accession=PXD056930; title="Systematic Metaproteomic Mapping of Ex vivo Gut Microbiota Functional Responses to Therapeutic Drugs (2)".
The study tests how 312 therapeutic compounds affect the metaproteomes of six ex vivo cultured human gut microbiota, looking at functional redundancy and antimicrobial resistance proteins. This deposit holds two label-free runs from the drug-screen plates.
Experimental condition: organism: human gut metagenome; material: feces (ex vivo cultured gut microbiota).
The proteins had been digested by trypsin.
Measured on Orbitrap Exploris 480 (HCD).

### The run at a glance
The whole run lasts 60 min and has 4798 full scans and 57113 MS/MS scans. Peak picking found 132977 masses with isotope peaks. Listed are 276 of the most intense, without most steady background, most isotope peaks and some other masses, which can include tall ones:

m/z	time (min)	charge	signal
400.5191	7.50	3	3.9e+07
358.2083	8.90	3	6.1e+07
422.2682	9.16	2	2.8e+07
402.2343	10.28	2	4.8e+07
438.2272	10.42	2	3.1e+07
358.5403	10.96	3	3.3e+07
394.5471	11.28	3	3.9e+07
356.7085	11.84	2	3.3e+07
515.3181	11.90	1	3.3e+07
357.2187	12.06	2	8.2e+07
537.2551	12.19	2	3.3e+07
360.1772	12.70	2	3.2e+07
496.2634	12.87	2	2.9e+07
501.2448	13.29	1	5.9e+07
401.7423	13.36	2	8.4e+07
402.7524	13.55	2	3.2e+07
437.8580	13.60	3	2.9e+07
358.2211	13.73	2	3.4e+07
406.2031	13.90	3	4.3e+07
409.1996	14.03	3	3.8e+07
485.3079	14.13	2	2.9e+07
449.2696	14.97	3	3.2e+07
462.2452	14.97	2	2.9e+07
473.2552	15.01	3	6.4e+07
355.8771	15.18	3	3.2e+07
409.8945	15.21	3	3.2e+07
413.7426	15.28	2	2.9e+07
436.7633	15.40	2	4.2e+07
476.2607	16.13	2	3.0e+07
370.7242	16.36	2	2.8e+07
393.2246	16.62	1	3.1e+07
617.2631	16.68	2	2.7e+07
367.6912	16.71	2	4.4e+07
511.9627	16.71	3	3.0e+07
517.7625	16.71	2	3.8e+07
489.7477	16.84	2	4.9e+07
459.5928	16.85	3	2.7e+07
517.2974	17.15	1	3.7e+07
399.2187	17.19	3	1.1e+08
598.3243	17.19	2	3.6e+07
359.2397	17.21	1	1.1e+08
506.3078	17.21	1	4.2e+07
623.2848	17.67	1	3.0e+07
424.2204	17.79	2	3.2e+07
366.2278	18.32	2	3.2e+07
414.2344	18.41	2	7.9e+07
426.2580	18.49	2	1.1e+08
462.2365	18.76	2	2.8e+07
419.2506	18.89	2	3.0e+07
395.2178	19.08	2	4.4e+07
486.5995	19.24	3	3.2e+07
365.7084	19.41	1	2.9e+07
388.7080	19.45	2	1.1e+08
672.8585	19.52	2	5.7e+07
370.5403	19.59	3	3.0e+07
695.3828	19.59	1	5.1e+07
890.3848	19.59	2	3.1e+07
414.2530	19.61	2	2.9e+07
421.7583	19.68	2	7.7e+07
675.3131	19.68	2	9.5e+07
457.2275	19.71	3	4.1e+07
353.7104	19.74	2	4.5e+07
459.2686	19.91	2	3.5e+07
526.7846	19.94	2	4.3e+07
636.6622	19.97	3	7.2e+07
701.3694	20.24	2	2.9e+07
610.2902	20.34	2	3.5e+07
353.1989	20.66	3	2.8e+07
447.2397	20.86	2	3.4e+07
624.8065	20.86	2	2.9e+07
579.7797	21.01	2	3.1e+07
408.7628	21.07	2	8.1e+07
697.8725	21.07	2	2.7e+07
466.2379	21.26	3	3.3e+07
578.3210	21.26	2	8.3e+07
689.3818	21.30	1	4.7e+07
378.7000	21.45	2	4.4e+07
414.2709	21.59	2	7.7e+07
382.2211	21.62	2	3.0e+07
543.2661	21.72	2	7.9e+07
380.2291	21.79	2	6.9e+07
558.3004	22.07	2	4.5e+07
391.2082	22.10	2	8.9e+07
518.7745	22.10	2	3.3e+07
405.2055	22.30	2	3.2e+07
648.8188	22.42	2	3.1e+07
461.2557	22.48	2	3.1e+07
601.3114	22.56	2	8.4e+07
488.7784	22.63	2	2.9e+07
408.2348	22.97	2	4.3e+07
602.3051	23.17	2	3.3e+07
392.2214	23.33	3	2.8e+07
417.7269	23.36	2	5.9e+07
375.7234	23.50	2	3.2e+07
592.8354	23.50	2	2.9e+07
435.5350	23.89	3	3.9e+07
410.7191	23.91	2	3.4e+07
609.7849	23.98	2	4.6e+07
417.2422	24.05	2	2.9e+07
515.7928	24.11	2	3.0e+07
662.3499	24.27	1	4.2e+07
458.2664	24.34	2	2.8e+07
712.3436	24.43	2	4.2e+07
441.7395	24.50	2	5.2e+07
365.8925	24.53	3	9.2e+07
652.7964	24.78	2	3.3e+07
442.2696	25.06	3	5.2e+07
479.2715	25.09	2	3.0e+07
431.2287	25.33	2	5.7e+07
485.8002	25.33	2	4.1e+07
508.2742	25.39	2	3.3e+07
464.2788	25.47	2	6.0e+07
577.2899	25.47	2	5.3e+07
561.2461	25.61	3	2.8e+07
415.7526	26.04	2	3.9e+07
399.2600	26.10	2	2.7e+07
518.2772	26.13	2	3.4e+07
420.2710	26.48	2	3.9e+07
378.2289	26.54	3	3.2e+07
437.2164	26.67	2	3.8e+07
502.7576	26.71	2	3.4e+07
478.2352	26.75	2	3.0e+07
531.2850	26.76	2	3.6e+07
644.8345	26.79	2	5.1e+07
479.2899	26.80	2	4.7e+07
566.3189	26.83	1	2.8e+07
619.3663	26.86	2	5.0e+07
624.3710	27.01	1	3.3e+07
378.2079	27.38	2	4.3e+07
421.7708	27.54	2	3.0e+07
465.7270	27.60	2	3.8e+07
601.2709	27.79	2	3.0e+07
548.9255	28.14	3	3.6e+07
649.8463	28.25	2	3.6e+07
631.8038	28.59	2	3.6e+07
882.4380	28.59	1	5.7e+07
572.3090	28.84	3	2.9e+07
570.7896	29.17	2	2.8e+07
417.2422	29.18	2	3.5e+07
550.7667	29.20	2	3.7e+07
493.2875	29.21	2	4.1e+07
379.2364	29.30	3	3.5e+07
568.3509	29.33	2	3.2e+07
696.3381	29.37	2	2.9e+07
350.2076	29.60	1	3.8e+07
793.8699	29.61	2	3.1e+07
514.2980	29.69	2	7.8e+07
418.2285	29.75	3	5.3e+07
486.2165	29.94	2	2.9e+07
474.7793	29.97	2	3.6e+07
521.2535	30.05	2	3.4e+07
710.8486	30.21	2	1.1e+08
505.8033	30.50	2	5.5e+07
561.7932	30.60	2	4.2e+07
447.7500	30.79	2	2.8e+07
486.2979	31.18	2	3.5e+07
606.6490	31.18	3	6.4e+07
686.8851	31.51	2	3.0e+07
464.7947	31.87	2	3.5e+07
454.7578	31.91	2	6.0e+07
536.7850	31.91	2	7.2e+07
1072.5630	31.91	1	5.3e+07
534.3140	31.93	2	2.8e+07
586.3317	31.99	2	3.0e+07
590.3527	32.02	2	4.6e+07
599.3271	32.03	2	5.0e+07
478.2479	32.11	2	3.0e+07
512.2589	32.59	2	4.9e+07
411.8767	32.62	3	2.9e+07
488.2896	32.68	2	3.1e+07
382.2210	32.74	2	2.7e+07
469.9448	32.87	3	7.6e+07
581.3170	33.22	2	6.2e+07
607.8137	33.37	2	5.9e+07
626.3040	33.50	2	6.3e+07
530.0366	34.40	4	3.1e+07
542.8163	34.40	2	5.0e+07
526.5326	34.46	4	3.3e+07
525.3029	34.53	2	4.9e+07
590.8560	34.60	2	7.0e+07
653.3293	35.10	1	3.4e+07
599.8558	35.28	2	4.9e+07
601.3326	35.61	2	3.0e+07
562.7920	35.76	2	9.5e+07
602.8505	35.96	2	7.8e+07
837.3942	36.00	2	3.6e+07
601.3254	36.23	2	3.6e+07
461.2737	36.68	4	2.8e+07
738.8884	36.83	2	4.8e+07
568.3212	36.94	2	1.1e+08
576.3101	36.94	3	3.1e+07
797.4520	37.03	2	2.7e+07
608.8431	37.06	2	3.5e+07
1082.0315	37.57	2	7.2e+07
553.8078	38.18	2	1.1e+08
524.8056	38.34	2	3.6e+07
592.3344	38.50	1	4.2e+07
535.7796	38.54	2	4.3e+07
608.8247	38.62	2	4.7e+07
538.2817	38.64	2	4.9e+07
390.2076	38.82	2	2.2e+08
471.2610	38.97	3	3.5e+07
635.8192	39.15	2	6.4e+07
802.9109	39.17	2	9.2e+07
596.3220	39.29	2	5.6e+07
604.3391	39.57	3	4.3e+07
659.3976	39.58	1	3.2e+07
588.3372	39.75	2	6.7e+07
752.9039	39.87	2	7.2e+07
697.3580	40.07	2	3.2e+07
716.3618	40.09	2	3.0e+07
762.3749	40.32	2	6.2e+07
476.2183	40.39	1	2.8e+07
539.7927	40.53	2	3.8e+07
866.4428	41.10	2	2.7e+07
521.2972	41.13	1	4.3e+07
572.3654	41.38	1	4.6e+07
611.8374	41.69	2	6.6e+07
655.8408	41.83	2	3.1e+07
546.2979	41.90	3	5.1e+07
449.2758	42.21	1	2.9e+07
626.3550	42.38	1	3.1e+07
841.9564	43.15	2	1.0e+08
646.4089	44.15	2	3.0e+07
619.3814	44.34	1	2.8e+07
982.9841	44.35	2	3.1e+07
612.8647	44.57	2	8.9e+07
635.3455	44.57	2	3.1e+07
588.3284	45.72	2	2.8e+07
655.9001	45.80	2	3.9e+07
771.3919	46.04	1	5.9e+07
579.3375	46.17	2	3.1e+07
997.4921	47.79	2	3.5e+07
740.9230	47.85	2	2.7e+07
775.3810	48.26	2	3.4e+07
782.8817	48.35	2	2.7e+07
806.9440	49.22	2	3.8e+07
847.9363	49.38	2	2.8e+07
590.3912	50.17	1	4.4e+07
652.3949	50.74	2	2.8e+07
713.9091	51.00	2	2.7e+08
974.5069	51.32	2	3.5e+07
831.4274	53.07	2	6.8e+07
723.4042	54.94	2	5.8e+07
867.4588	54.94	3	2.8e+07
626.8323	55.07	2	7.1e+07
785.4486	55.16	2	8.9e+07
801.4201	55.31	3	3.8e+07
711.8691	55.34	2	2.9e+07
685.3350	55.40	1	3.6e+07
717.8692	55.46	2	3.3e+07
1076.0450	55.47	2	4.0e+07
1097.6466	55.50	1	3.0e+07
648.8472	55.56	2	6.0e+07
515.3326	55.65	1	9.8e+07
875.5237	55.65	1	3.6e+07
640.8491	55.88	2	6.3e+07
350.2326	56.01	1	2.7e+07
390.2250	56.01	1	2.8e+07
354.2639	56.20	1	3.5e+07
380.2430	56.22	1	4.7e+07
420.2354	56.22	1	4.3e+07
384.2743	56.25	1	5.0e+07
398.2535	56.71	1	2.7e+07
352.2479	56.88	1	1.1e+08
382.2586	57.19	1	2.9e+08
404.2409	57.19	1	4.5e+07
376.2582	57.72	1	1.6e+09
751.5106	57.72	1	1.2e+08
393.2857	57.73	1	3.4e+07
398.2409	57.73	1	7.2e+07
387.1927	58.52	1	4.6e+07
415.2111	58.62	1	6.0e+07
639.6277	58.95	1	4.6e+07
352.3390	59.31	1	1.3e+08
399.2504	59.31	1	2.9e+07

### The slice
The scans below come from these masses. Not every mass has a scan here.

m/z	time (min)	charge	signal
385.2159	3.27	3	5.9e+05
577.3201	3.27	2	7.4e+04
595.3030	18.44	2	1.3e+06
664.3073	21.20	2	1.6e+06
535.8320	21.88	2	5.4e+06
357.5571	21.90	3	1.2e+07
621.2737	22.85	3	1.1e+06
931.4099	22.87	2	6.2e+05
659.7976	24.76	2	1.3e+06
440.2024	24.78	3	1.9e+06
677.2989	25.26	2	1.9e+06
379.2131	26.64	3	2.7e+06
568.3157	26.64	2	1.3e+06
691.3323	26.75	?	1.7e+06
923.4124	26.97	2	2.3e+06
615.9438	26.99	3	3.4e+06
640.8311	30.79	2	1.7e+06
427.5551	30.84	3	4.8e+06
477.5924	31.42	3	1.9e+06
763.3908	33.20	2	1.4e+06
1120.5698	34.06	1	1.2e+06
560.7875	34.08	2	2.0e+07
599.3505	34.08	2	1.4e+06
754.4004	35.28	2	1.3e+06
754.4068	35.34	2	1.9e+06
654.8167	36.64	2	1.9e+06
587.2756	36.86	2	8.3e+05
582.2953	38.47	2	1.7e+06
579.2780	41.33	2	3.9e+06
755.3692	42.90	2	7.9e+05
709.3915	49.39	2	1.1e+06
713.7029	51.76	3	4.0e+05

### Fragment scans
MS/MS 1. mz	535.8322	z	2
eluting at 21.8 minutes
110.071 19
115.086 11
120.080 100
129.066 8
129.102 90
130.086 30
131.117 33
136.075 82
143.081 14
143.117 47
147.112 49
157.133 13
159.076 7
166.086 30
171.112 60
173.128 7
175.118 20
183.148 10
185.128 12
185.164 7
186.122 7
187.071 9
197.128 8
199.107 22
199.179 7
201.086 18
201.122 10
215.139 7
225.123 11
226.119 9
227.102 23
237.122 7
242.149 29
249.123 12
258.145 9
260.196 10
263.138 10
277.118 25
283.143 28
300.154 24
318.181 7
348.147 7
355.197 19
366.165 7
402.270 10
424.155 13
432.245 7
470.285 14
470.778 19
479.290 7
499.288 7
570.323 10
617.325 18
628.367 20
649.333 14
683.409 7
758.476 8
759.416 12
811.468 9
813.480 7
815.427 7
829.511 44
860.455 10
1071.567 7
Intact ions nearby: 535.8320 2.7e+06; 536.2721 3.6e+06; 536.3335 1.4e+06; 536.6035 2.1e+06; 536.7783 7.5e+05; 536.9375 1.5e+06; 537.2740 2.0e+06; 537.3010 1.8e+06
Hits:
1) LQADKIAALK (prob. 99%)
Peak identities: y1-H2O at 129.102, y1-NH3 at 130.086, y1 at 147.112, b2-NH3 at 225.123, b2 at 242.149, y2 at 260.196, y4 at 402.270, y9-H2O^2 at 470.285, y9-NH3^2 at 470.778, y9^2 at 479.290, y7 at 758.476, b8 at 811.468, y8 at 829.511

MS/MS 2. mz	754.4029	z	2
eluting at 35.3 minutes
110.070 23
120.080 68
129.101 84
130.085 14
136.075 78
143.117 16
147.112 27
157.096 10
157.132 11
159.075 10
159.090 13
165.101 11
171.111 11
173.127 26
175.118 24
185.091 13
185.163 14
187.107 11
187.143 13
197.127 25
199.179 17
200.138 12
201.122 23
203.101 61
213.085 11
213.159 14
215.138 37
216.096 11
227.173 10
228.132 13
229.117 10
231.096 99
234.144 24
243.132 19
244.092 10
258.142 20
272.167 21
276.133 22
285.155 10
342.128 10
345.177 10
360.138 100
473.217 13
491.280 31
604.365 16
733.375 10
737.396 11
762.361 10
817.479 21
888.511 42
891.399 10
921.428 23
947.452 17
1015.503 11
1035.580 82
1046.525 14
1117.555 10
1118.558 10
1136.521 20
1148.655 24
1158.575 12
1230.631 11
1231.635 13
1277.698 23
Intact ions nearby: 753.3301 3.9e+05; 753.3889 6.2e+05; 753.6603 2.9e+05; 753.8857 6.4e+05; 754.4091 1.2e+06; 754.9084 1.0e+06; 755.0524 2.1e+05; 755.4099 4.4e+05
Hits:
1) TEEIFANVIKESK (prob. 99%)
Peak identities: immonium F at 120.080, y1-H2O at 129.101, y1-NH3 at 130.085, y1 at 147.112, int. VI-CO at 185.163, a2 at 203.101, b2-H2O at 213.085, int. VI at 213.159, int. EI-CO at 215.138, b2 at 231.096, y2 at 234.144, int. EI at 243.132, int. KE at 258.142, int. ANV at 285.155, b3-H2O at 342.128, y3-H2O at 345.177, b3 at 360.138, b4 at 473.217, y4 at 491.280, y5 at 604.365, y7 at 817.479, y8 at 888.511, y9 at 1035.580, y10 at 1148.655, y11 at 1277.698

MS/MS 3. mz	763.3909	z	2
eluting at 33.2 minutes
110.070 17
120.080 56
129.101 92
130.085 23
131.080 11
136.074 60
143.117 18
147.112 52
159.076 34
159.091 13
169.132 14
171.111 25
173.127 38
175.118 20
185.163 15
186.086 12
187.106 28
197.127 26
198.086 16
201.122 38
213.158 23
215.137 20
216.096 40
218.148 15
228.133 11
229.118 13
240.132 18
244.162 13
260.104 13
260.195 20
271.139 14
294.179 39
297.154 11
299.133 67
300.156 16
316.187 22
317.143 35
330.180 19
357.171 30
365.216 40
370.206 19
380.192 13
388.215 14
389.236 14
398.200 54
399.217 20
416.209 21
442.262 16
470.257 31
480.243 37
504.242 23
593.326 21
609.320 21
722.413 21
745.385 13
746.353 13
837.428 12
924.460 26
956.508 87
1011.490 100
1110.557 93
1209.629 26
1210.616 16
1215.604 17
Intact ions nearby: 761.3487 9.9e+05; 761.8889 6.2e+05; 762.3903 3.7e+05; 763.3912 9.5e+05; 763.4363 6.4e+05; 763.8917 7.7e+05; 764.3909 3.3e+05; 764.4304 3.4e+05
Hits:
1) TGGTVVSSDLGYELK (prob. 99%)
Peak identities: y1-H2O at 129.101, y1-NH3 at 130.085, a2 at 131.080, immonium Y at 136.074, int. LG-CO at 143.117, y1 at 147.112, b2 at 159.076, int. LG at 171.111, int. TV-CO at 173.127, int. VS at 187.106, b3-H2O at 198.086, int. TV at 201.122, b3 at 216.096, int. DL at 229.118, y2 at 260.195, b4-H2O at 299.133, b4 at 317.143, a5 at 388.215, y3 at 389.236, b5-H2O at 398.200, b5 at 416.209, y5 at 609.320, y7 at 837.428, y8 at 924.460, y9 at 1011.490, y10 at 1110.557, y11 at 1209.629

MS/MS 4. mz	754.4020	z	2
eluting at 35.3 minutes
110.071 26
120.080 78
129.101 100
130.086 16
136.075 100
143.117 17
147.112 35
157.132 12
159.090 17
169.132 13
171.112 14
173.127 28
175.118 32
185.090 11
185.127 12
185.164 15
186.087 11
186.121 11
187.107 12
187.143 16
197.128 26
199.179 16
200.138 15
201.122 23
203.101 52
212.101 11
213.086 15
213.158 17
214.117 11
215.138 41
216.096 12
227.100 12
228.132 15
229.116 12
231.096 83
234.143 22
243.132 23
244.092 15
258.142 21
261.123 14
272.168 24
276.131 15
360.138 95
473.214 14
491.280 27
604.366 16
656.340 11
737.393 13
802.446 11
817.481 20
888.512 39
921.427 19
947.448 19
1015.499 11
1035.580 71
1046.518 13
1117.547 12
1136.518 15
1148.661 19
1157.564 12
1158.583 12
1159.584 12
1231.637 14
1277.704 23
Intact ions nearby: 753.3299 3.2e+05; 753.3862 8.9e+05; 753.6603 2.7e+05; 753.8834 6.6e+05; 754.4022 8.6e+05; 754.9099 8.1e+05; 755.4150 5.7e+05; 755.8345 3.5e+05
The same precursor as scan 2 and at about the same time. Shared peaks include that scan's y2, y4, y5, y7, y8, y9, y10 and y11.
Hits:
1) TEEIFANVIKESK (prob. 99%)
Peak identities: immonium F at 120.080, y1-H2O at 129.101, y1-NH3 at 130.086, y1 at 147.112, a2 at 203.101, b2-H2O at 213.086, b2 at 231.096, y2 at 234.143, b3 at 360.138, y4 at 491.280, y5 at 604.366, y7 at 817.481, y8 at 888.512, y9 at 1035.580, y10 at 1148.661, y11 at 1277.704

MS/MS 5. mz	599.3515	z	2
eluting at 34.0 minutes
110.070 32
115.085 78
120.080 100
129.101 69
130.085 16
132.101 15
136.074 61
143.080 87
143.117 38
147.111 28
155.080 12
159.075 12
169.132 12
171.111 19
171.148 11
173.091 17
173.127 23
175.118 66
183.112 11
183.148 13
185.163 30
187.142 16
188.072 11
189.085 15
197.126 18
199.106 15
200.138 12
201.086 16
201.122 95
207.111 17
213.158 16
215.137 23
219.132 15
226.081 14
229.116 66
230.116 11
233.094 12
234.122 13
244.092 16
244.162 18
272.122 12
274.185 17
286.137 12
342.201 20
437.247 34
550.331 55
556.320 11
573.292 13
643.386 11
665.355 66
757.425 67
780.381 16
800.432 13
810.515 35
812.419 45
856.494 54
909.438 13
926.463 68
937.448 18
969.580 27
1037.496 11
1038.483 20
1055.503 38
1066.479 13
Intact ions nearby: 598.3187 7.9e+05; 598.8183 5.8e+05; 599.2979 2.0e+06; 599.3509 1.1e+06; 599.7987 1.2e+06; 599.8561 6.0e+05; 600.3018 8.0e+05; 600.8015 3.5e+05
Hits:
1) DILVNNAGIIR (prob. 99%)
Peak identities: y1 at 175.118, a2 at 201.122, b2 at 229.116, b3 at 342.201, y6 at 643.386, y7 at 757.425, b8-NH3 at 780.381, y8 at 856.494, y9 at 969.580

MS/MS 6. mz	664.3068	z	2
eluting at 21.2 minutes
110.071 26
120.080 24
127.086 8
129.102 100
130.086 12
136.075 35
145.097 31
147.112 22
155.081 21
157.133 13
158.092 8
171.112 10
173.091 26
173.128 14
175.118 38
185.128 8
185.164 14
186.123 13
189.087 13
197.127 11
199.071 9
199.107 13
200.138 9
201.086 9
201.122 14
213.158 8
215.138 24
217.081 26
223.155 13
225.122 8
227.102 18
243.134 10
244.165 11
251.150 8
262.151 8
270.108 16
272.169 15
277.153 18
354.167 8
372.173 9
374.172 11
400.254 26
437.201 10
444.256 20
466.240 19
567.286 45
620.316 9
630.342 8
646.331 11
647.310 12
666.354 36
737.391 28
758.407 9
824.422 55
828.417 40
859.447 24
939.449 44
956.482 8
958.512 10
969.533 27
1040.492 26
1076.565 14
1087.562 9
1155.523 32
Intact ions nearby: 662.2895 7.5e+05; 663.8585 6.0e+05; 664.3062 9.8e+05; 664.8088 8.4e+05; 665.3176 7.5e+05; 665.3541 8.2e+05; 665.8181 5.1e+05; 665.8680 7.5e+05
Hits:
1) ATDTDSAVTGFSR (prob. 99%)
Peak identities: immonium F at 120.080, a2 at 145.097, b2-H2O at 155.081, y1-NH3 at 158.092, b2 at 173.091, y1 at 175.118, y2 at 262.151, b3-H2O at 270.108, y4 at 466.240, y5 at 567.286, y6 at 666.354, y7 at 737.391, y8 at 824.422, y9 at 939.449, y10 at 1040.492, y11 at 1155.523

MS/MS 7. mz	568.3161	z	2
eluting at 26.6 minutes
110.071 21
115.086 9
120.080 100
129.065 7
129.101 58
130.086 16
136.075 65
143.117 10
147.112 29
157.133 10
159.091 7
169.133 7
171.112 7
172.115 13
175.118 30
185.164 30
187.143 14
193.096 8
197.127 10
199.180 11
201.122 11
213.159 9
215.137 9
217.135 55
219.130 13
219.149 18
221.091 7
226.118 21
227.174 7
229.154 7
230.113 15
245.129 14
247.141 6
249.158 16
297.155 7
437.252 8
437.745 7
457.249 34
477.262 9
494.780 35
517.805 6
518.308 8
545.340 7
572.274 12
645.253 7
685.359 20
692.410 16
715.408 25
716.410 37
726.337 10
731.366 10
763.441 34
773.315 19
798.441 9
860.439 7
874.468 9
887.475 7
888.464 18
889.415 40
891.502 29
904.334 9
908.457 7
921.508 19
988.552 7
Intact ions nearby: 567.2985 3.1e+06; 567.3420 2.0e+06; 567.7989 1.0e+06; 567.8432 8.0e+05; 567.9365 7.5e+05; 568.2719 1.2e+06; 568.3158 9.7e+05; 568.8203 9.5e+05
Hits:
1) FPQAFIERK (prob. 99%)
Peak identities: immonium F at 120.080, y1-H2O at 129.101, y1-NH3 at 130.086, y1 at 147.112, a2 at 217.135, b2 at 245.129, int. PQA at 297.155, y7-H2O^2 at 437.252, y7-NH3^2 at 437.745, y8^2 at 494.780, y4 at 545.340, y5 at 692.410, y6 at 763.441, y7-NH3 at 874.468, y7 at 891.502, y8 at 988.552

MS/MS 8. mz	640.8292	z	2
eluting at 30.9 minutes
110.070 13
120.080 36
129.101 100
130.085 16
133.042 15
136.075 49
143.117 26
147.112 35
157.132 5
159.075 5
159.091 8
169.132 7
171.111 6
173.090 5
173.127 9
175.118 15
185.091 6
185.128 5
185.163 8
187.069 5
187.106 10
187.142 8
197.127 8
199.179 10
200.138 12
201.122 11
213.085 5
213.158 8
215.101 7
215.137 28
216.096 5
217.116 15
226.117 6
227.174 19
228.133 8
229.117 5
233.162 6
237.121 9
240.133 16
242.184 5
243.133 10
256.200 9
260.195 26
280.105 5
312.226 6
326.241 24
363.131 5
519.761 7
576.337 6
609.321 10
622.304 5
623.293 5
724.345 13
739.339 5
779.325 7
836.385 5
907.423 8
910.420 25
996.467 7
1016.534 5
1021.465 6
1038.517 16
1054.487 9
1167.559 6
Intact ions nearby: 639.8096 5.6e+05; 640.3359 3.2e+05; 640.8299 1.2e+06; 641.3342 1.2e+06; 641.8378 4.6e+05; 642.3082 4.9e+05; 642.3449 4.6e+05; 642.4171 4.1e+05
Hits:
1) IEKWDYADLK (prob. 99%)
Peak identities: y1-H2O at 129.101, y1-NH3 at 130.085, immonium Y at 136.075, y1 at 147.112, immonium W at 159.091, a2 at 215.137, y2-H2O at 242.184, b2 at 243.133, y2 at 260.195, y8^2 at 519.761, y5 at 609.321, y6 at 724.345, y7 at 910.420, y8 at 1038.517, y9 at 1167.559

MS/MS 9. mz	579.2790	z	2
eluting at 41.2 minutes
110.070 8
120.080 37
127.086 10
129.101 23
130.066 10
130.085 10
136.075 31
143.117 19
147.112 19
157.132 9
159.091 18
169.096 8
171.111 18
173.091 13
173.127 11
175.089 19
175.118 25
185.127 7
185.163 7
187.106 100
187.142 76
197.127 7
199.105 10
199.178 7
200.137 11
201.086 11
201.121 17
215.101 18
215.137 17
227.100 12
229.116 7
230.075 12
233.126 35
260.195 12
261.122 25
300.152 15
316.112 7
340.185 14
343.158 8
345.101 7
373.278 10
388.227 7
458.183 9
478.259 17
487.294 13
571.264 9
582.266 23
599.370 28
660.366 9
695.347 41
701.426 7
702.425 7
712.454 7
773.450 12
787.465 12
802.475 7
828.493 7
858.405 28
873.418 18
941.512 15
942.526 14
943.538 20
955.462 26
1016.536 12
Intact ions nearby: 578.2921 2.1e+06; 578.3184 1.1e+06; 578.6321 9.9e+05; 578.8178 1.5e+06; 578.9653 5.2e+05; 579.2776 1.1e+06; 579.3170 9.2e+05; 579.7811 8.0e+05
Hits:
1) MAPYIFMER (prob. 99%)
Peak identities: immonium F at 120.080, immonium Y at 136.075, a2 at 175.089, y1 at 175.118, y4 at 582.266, y5 at 695.347, y6 at 858.405, y7 at 955.462

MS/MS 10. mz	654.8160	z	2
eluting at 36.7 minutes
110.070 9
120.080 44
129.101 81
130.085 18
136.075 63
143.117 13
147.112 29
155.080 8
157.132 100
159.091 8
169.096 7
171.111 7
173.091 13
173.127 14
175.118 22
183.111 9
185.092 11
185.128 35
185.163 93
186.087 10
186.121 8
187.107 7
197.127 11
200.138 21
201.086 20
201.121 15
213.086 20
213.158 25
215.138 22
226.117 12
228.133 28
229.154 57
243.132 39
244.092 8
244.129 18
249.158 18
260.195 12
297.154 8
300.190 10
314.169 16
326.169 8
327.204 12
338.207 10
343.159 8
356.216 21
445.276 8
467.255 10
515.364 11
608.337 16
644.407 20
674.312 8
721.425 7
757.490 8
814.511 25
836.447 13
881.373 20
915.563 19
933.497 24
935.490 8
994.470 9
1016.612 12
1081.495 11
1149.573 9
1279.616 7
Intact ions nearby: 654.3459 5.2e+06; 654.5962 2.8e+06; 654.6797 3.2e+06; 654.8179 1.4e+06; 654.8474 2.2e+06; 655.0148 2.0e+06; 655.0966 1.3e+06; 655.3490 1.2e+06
Hits:
1) AGVSIC[Carbamidomethyl]SLENMK (prob. 90%)
Peak identities: y1-H2O at 129.101, y1-NH3 at 130.085, y1 at 147.112, a3 at 200.138, b3 at 228.133, b4-H2O at 297.154, y7 at 881.373, y8 at 994.470, y9 at 1081.495

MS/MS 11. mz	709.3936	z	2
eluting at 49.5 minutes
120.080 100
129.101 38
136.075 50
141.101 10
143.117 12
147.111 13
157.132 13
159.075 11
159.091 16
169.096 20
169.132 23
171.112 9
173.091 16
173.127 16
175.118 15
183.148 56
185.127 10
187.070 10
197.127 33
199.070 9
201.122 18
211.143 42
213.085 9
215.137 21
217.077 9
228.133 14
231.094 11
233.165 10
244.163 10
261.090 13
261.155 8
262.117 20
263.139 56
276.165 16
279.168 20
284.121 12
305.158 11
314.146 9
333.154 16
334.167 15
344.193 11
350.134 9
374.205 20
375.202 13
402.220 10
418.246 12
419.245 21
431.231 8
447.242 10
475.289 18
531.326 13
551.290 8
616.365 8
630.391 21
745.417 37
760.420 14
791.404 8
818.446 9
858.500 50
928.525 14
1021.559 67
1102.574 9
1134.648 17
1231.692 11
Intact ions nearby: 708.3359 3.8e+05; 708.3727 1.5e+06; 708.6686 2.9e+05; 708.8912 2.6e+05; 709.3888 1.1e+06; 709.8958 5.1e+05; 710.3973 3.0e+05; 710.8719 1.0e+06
Hits:
1) GEPLYLDVAATLR (prob. 90%)
Peak identities: immonium Y at 136.075, a2 at 159.075, y1 at 175.118, b2 at 187.070, b3 at 284.121, int. PLY at 374.205, y5 at 531.326, y11^2 at 616.365, y6 at 630.391, y7 at 745.417, y8 at 858.500, y9 at 1021.559, y10 at 1134.648, y11 at 1231.692

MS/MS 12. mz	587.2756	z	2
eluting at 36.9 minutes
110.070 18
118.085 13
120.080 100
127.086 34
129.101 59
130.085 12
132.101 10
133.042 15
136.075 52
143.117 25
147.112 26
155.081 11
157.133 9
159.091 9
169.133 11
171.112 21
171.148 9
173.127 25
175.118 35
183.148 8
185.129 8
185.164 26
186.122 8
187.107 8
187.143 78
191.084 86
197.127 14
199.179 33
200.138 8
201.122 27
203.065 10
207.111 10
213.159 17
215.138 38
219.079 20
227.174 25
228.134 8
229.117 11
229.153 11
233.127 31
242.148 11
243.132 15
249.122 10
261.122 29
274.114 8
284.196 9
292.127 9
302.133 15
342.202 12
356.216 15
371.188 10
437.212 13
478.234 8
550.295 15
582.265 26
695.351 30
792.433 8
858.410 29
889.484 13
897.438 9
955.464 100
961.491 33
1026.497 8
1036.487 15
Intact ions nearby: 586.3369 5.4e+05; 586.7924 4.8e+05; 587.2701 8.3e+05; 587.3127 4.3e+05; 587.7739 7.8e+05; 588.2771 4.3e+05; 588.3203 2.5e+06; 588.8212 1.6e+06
Compared with scan 9, this peptide measures about 15.99 Da heavier. Recurring here: that scan's y1, y4, y5, y6 and y7.
Hits:
1) M[Oxidation]APYIFMER (prob. 99%)
Peak identities: immonium F at 120.080, immonium Y at 136.075, b2-CH4SO at 155.081, y1 at 175.118, a2 at 191.084, b2 at 219.079, y7^2 at 478.234, y4 at 582.265, y5 at 695.351, y6 at 858.410, y7 at 955.464, y8 at 1026.497

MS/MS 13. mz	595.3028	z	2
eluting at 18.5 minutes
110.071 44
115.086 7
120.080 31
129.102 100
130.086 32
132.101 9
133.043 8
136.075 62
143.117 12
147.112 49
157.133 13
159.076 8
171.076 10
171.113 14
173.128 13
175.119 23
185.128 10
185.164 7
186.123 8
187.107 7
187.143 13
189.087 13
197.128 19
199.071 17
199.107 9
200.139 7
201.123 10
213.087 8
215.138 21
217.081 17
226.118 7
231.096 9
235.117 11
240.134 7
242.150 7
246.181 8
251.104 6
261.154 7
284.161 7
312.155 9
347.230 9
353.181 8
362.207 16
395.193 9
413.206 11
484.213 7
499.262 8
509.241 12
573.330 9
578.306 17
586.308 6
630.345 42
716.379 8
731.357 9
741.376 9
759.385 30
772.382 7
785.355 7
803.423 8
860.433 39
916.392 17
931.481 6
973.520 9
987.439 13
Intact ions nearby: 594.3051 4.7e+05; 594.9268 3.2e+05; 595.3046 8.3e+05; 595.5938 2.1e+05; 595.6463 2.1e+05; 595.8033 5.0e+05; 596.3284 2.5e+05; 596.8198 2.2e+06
Hits: unassigned

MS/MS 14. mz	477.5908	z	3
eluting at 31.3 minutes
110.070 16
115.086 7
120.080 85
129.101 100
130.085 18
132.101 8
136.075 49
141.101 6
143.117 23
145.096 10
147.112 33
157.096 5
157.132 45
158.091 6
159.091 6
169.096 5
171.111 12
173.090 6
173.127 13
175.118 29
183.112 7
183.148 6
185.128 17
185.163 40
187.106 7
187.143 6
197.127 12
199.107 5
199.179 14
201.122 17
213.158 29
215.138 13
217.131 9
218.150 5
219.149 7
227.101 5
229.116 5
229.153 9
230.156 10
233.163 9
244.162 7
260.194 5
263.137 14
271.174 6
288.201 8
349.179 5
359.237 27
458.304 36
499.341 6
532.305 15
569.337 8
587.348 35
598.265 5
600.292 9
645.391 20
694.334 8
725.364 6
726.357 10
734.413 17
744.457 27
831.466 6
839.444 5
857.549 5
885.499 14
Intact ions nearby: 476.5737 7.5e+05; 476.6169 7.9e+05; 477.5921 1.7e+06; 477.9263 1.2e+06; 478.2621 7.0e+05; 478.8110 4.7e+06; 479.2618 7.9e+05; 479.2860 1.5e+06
Hits:
1) VKENEPFEVALR (prob. 98%)
Peak identities: immonium F at 120.080, y1-NH3 at 158.091, y1 at 175.118, y2-NH3 at 271.174, y2 at 288.201, b6^2 at 349.179, y3 at 359.237, y4 at 458.304, y5-H2O at 569.337, y5 at 587.348, b5 at 600.292, y6 at 734.413, y7 at 831.466

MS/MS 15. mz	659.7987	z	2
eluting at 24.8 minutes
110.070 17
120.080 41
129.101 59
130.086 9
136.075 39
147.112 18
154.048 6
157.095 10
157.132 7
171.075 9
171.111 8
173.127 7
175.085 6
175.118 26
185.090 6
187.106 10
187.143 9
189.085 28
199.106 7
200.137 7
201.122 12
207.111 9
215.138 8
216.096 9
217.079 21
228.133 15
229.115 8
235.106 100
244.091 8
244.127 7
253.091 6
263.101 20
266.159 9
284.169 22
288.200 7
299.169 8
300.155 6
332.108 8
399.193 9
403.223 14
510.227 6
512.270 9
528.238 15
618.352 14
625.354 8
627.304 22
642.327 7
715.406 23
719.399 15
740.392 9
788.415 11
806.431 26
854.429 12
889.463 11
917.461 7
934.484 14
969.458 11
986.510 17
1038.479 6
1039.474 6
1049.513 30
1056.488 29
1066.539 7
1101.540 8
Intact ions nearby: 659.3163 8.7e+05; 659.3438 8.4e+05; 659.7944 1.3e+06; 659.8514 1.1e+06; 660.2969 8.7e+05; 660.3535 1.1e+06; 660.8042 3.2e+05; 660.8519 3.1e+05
Hits:
1) DFSDNLVEDHK (prob. 99%)
Peak identities: immonium H at 110.070, immonium F at 120.080, y1-H2O at 129.101, y1-NH3 at 130.086, y1 at 147.112, a2 at 235.106, b2 at 263.101, y2-H2O at 266.159, y2 at 284.169, y3 at 399.193, y4-H2O at 510.227, y4 at 528.238, y5 at 627.304, y6 at 740.392, y7 at 854.429, y8 at 969.458, y9-H2O at 1038.479, y9-H2O M+1 at 1039.474, y9 at 1056.488

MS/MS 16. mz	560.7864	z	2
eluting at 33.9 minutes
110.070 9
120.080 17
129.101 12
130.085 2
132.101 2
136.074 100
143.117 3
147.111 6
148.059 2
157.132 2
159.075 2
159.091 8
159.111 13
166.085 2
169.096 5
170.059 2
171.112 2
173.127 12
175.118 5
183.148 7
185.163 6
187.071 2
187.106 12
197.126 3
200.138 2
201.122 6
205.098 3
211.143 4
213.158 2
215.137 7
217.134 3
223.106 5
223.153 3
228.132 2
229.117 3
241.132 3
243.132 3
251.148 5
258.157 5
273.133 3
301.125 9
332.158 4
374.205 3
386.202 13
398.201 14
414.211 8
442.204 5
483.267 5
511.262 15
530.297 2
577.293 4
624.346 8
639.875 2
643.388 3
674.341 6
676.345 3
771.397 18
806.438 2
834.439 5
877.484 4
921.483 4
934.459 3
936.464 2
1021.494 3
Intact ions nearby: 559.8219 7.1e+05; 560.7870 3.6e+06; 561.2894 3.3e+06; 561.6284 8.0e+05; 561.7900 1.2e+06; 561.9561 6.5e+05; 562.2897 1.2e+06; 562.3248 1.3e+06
Hits:
1) VSYPIYHIE (prob. 99%)
Peak identities: immonium H at 110.070, immonium Y at 136.074, y1 at 148.059, a2 at 159.111, b2-H2O at 169.096, int. PI-CO at 183.148, b2 at 187.106, int. PI at 211.143, int. HI-CO at 223.153, y2-H2O at 243.132, int. HI at 251.148, int. YH-CO at 273.133, int. YH at 301.125, b3-H2O at 332.158, int. YPI at 374.205, y6^2 at 386.202, y3 at 398.201, int. IYH at 414.211, int. PIYH at 511.262, int. PIYHI at 624.346, y5 at 674.341, y6 at 771.397, y7 at 934.459, y8 at 1021.494

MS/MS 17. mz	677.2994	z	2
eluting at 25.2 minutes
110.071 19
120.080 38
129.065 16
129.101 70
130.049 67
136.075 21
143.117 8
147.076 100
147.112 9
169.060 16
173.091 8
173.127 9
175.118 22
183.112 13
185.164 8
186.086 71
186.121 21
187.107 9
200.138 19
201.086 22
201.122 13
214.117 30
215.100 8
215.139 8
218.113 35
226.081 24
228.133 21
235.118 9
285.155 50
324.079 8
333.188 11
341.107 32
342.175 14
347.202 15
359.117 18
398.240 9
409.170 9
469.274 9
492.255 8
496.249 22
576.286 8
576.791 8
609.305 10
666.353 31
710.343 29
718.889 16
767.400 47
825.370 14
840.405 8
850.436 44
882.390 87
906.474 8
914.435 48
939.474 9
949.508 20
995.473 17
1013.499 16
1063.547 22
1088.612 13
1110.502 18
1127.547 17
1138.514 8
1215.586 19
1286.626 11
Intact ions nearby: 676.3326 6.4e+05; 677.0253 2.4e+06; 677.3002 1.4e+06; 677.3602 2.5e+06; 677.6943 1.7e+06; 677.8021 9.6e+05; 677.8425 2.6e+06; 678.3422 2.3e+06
Hits:
1) ENDIGDTFDTAR (prob. 99%)
Peak identities: immonium F at 120.080, y1 at 175.118, b2-H2O at 226.081, b3-H2O at 341.107, y3 at 347.202, b3 at 359.117, y6 at 710.343, y7 at 825.370, y8 at 882.390, y9 at 995.473, y10 at 1110.502

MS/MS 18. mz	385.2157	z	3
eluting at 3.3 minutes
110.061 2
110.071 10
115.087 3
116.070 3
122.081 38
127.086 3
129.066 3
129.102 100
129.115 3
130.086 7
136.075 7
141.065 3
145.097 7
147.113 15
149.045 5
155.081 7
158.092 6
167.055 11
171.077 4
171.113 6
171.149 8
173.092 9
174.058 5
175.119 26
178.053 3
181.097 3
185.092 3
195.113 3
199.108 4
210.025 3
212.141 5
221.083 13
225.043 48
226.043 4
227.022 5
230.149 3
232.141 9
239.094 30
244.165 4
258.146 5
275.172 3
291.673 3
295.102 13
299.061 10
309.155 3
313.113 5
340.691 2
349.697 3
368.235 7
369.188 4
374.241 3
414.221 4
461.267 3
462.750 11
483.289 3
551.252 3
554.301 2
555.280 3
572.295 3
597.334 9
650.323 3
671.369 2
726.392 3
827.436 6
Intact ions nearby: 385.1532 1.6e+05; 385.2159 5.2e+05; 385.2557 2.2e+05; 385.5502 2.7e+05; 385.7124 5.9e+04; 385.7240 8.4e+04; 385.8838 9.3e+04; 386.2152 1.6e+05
Hits:
1) TKPTQHSVQK (prob. 90%)
Peak identities: immonium H at 110.071, y1-H2O at 129.102, y1-NH3 at 130.086, y1 at 147.113, b2-H2O at 212.141, b2 at 230.149, y2-NH3 at 258.146, y2 at 275.172, y3 at 374.241, y7^2 at 414.221, y4 at 461.267, y8^2 at 462.750, y6 at 726.392, y7 at 827.436

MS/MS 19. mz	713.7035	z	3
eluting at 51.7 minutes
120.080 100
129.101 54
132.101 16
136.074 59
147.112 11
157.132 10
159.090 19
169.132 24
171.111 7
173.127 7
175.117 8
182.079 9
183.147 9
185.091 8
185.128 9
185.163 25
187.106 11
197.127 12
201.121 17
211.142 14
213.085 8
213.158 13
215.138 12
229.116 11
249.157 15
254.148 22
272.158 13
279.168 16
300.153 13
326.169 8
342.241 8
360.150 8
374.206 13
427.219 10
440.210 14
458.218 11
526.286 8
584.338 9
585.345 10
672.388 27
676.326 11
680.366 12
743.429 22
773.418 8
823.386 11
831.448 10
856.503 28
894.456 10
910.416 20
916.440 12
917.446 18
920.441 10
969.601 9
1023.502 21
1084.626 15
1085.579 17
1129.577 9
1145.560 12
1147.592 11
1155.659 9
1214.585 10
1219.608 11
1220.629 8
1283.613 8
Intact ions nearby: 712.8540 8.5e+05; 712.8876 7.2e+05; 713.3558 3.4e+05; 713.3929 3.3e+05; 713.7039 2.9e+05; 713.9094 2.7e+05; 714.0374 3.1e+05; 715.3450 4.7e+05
Hits:
1) KVTEPYLVDALSFTEAEAR (prob. 90%)
Peak identities: immonium F at 120.080, immonium Y at 136.074, y1 at 175.117, b2-NH3 at 211.142, int. ALS-H2O at 254.148, int. ALS at 272.158, int. DAL at 300.153, int. PYL at 374.206, y6 at 676.326, y7 at 823.386, b7 at 831.448, y8 at 910.416, y9 at 1023.502

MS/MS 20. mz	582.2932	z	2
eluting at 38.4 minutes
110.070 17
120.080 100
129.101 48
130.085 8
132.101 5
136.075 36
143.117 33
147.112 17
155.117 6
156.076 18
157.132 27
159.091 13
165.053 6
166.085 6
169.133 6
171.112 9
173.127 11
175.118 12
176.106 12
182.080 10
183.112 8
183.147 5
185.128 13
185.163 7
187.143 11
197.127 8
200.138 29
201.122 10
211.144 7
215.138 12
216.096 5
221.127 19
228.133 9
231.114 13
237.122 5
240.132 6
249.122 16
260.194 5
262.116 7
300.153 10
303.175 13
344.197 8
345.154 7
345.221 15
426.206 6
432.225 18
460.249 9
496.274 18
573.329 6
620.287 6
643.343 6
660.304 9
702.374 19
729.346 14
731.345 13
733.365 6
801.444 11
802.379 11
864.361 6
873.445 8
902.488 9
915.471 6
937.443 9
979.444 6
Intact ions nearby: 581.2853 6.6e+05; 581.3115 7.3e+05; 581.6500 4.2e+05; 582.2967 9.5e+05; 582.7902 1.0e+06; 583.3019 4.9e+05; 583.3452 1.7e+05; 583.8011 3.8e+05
Hits:
1) FTIAASFGNVH (prob. 90%)
Peak identities: immonium H at 110.070, immonium F at 120.080, y1 at 156.076, a2 at 221.127, b2-H2O at 231.114, b2 at 249.122, b3-H2O at 344.197, y4 at 426.206, y6 at 660.304, y7 at 731.345, y8 at 802.379

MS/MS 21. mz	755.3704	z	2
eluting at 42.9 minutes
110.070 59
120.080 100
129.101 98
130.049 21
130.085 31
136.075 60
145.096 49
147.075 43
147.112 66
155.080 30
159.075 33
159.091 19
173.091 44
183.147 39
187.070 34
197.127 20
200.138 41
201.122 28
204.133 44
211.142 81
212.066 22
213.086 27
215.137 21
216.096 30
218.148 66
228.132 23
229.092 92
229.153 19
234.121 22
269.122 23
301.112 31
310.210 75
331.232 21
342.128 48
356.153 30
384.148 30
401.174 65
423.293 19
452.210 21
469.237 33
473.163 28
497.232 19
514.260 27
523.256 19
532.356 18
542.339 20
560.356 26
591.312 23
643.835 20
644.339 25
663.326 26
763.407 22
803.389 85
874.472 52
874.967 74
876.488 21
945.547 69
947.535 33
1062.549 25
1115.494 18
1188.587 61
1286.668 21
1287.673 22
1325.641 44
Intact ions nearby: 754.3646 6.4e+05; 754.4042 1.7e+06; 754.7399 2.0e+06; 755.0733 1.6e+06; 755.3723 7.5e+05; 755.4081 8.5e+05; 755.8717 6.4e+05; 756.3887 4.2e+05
Hits:
1) DANFDAIQNFAVGK (prob. 95%)
Peak identities: immonium F at 120.080, y1-H2O at 129.101, y1-NH3 at 130.085, y1 at 147.112, a2 at 159.075, b2 at 187.070, y2 at 204.133, b3 at 301.112, y7 at 763.407, y8 at 876.488, y10 at 1062.549

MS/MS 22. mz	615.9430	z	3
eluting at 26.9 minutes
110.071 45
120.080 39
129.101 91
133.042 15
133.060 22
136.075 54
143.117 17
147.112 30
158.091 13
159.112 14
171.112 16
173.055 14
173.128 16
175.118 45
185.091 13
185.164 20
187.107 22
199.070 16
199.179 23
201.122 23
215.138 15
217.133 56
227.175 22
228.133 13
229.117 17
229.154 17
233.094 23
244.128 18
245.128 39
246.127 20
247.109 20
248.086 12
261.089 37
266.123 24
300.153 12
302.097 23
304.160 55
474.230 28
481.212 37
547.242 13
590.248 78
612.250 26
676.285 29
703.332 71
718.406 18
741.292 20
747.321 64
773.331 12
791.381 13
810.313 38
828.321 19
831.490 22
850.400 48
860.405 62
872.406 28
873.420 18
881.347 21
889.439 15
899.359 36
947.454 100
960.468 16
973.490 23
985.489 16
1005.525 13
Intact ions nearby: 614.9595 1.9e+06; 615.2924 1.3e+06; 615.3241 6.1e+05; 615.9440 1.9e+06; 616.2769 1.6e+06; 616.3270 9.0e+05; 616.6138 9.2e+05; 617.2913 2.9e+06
Hits:
1) HQSQMESAPFLGNDER (prob. 99%)
Peak identities: immonium H at 110.071, immonium F at 120.080, int. LG-CO at 143.117, y1-NH3 at 158.091, int. LG at 171.112, y1 at 175.118, int. PF-CO at 217.133, int. ME-CO at 233.094, int. PF at 245.128, int. ME at 261.089, b2 at 266.123, y2 at 304.160, y8^2 at 474.230, b4 at 481.212, y5 at 590.248, b5 at 612.250, y6 at 703.332, b6 at 741.292, b7-H2O at 810.313, b7 at 828.321, y7 at 850.400, b8-H2O at 881.347, b8 at 899.359, y8 at 947.454

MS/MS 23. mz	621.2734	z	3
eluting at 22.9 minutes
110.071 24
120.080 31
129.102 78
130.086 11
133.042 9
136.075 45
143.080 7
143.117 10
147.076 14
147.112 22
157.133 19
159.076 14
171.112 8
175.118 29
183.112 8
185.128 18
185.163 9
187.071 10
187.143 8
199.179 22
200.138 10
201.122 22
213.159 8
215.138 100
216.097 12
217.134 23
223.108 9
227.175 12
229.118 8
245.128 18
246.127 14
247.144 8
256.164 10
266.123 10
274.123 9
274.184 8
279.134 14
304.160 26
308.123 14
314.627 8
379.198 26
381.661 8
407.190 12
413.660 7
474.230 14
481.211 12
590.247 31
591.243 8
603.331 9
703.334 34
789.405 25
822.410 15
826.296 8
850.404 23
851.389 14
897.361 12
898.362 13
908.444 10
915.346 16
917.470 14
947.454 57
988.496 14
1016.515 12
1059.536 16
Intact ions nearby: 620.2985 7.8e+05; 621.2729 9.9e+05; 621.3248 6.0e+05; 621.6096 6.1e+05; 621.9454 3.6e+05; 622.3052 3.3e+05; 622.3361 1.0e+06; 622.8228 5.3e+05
Relative to scan 22, the neutral mass is about 15.99 Da heavier. Recurring here: that scan's b4, y1, y2, y5, y6, y7, y8 and y8^2. Shifted by that mass: scan 22's b8 to 915.346.
Hits:
1) HQSQM[Oxidation]ESAPFLGNDER (prob. 99%)
Peak identities: immonium H at 110.071, immonium F at 120.080, y1 at 175.118, b2 at 266.123, y2 at 304.160, b5^2 at 314.627, b7-H2O^2 at 413.660, y8^2 at 474.230, b4 at 481.211, y5 at 590.247, y6 at 703.334, y7 at 850.404, b8 at 915.346, y8 at 947.454

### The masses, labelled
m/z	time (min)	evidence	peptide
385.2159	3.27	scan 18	TKPTQHSVQK
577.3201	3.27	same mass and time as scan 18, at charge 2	TKPTQHSVQK
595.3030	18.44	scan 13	unknown
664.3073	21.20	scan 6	ATDTDSAVTGFSR
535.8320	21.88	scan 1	LQADKIAALK
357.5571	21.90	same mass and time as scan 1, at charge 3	LQADKIAALK
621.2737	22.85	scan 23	HQSQM[Oxidation]ESAPFLGNDER
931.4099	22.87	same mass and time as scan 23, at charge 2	HQSQM[Oxidation]ESAPFLGNDER
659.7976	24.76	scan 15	DFSDNLVEDHK
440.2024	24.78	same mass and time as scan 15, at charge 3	DFSDNLVEDHK
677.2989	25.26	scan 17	ENDIGDTFDTAR
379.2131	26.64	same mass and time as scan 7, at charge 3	FPQAFIERK
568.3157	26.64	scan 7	FPQAFIERK
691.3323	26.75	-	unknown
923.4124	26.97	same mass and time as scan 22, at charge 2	HQSQMESAPFLGNDER
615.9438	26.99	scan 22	HQSQMESAPFLGNDER
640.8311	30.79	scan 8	IEKWDYADLK
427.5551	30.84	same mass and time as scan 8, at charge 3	IEKWDYADLK
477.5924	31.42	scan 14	VKENEPFEVALR
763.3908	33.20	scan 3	TGGTVVSSDLGYELK
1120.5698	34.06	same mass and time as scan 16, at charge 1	VSYPIYHIE
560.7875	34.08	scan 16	VSYPIYHIE
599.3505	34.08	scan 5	DILVNNAGIIR
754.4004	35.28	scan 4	TEEIFANVIKESK
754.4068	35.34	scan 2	TEEIFANVIKESK
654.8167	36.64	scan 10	AGVSIC[Carbamidomethyl]SLENMK
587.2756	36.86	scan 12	M[Oxidation]APYIFMER
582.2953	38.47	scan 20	FTIAASFGNVH
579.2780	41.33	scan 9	MAPYIFMER
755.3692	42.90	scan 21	DANFDAIQNFAVGK
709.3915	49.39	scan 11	GEPLYLDVAATLR
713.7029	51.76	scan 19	KVTEPYLVDALSFTEAEAR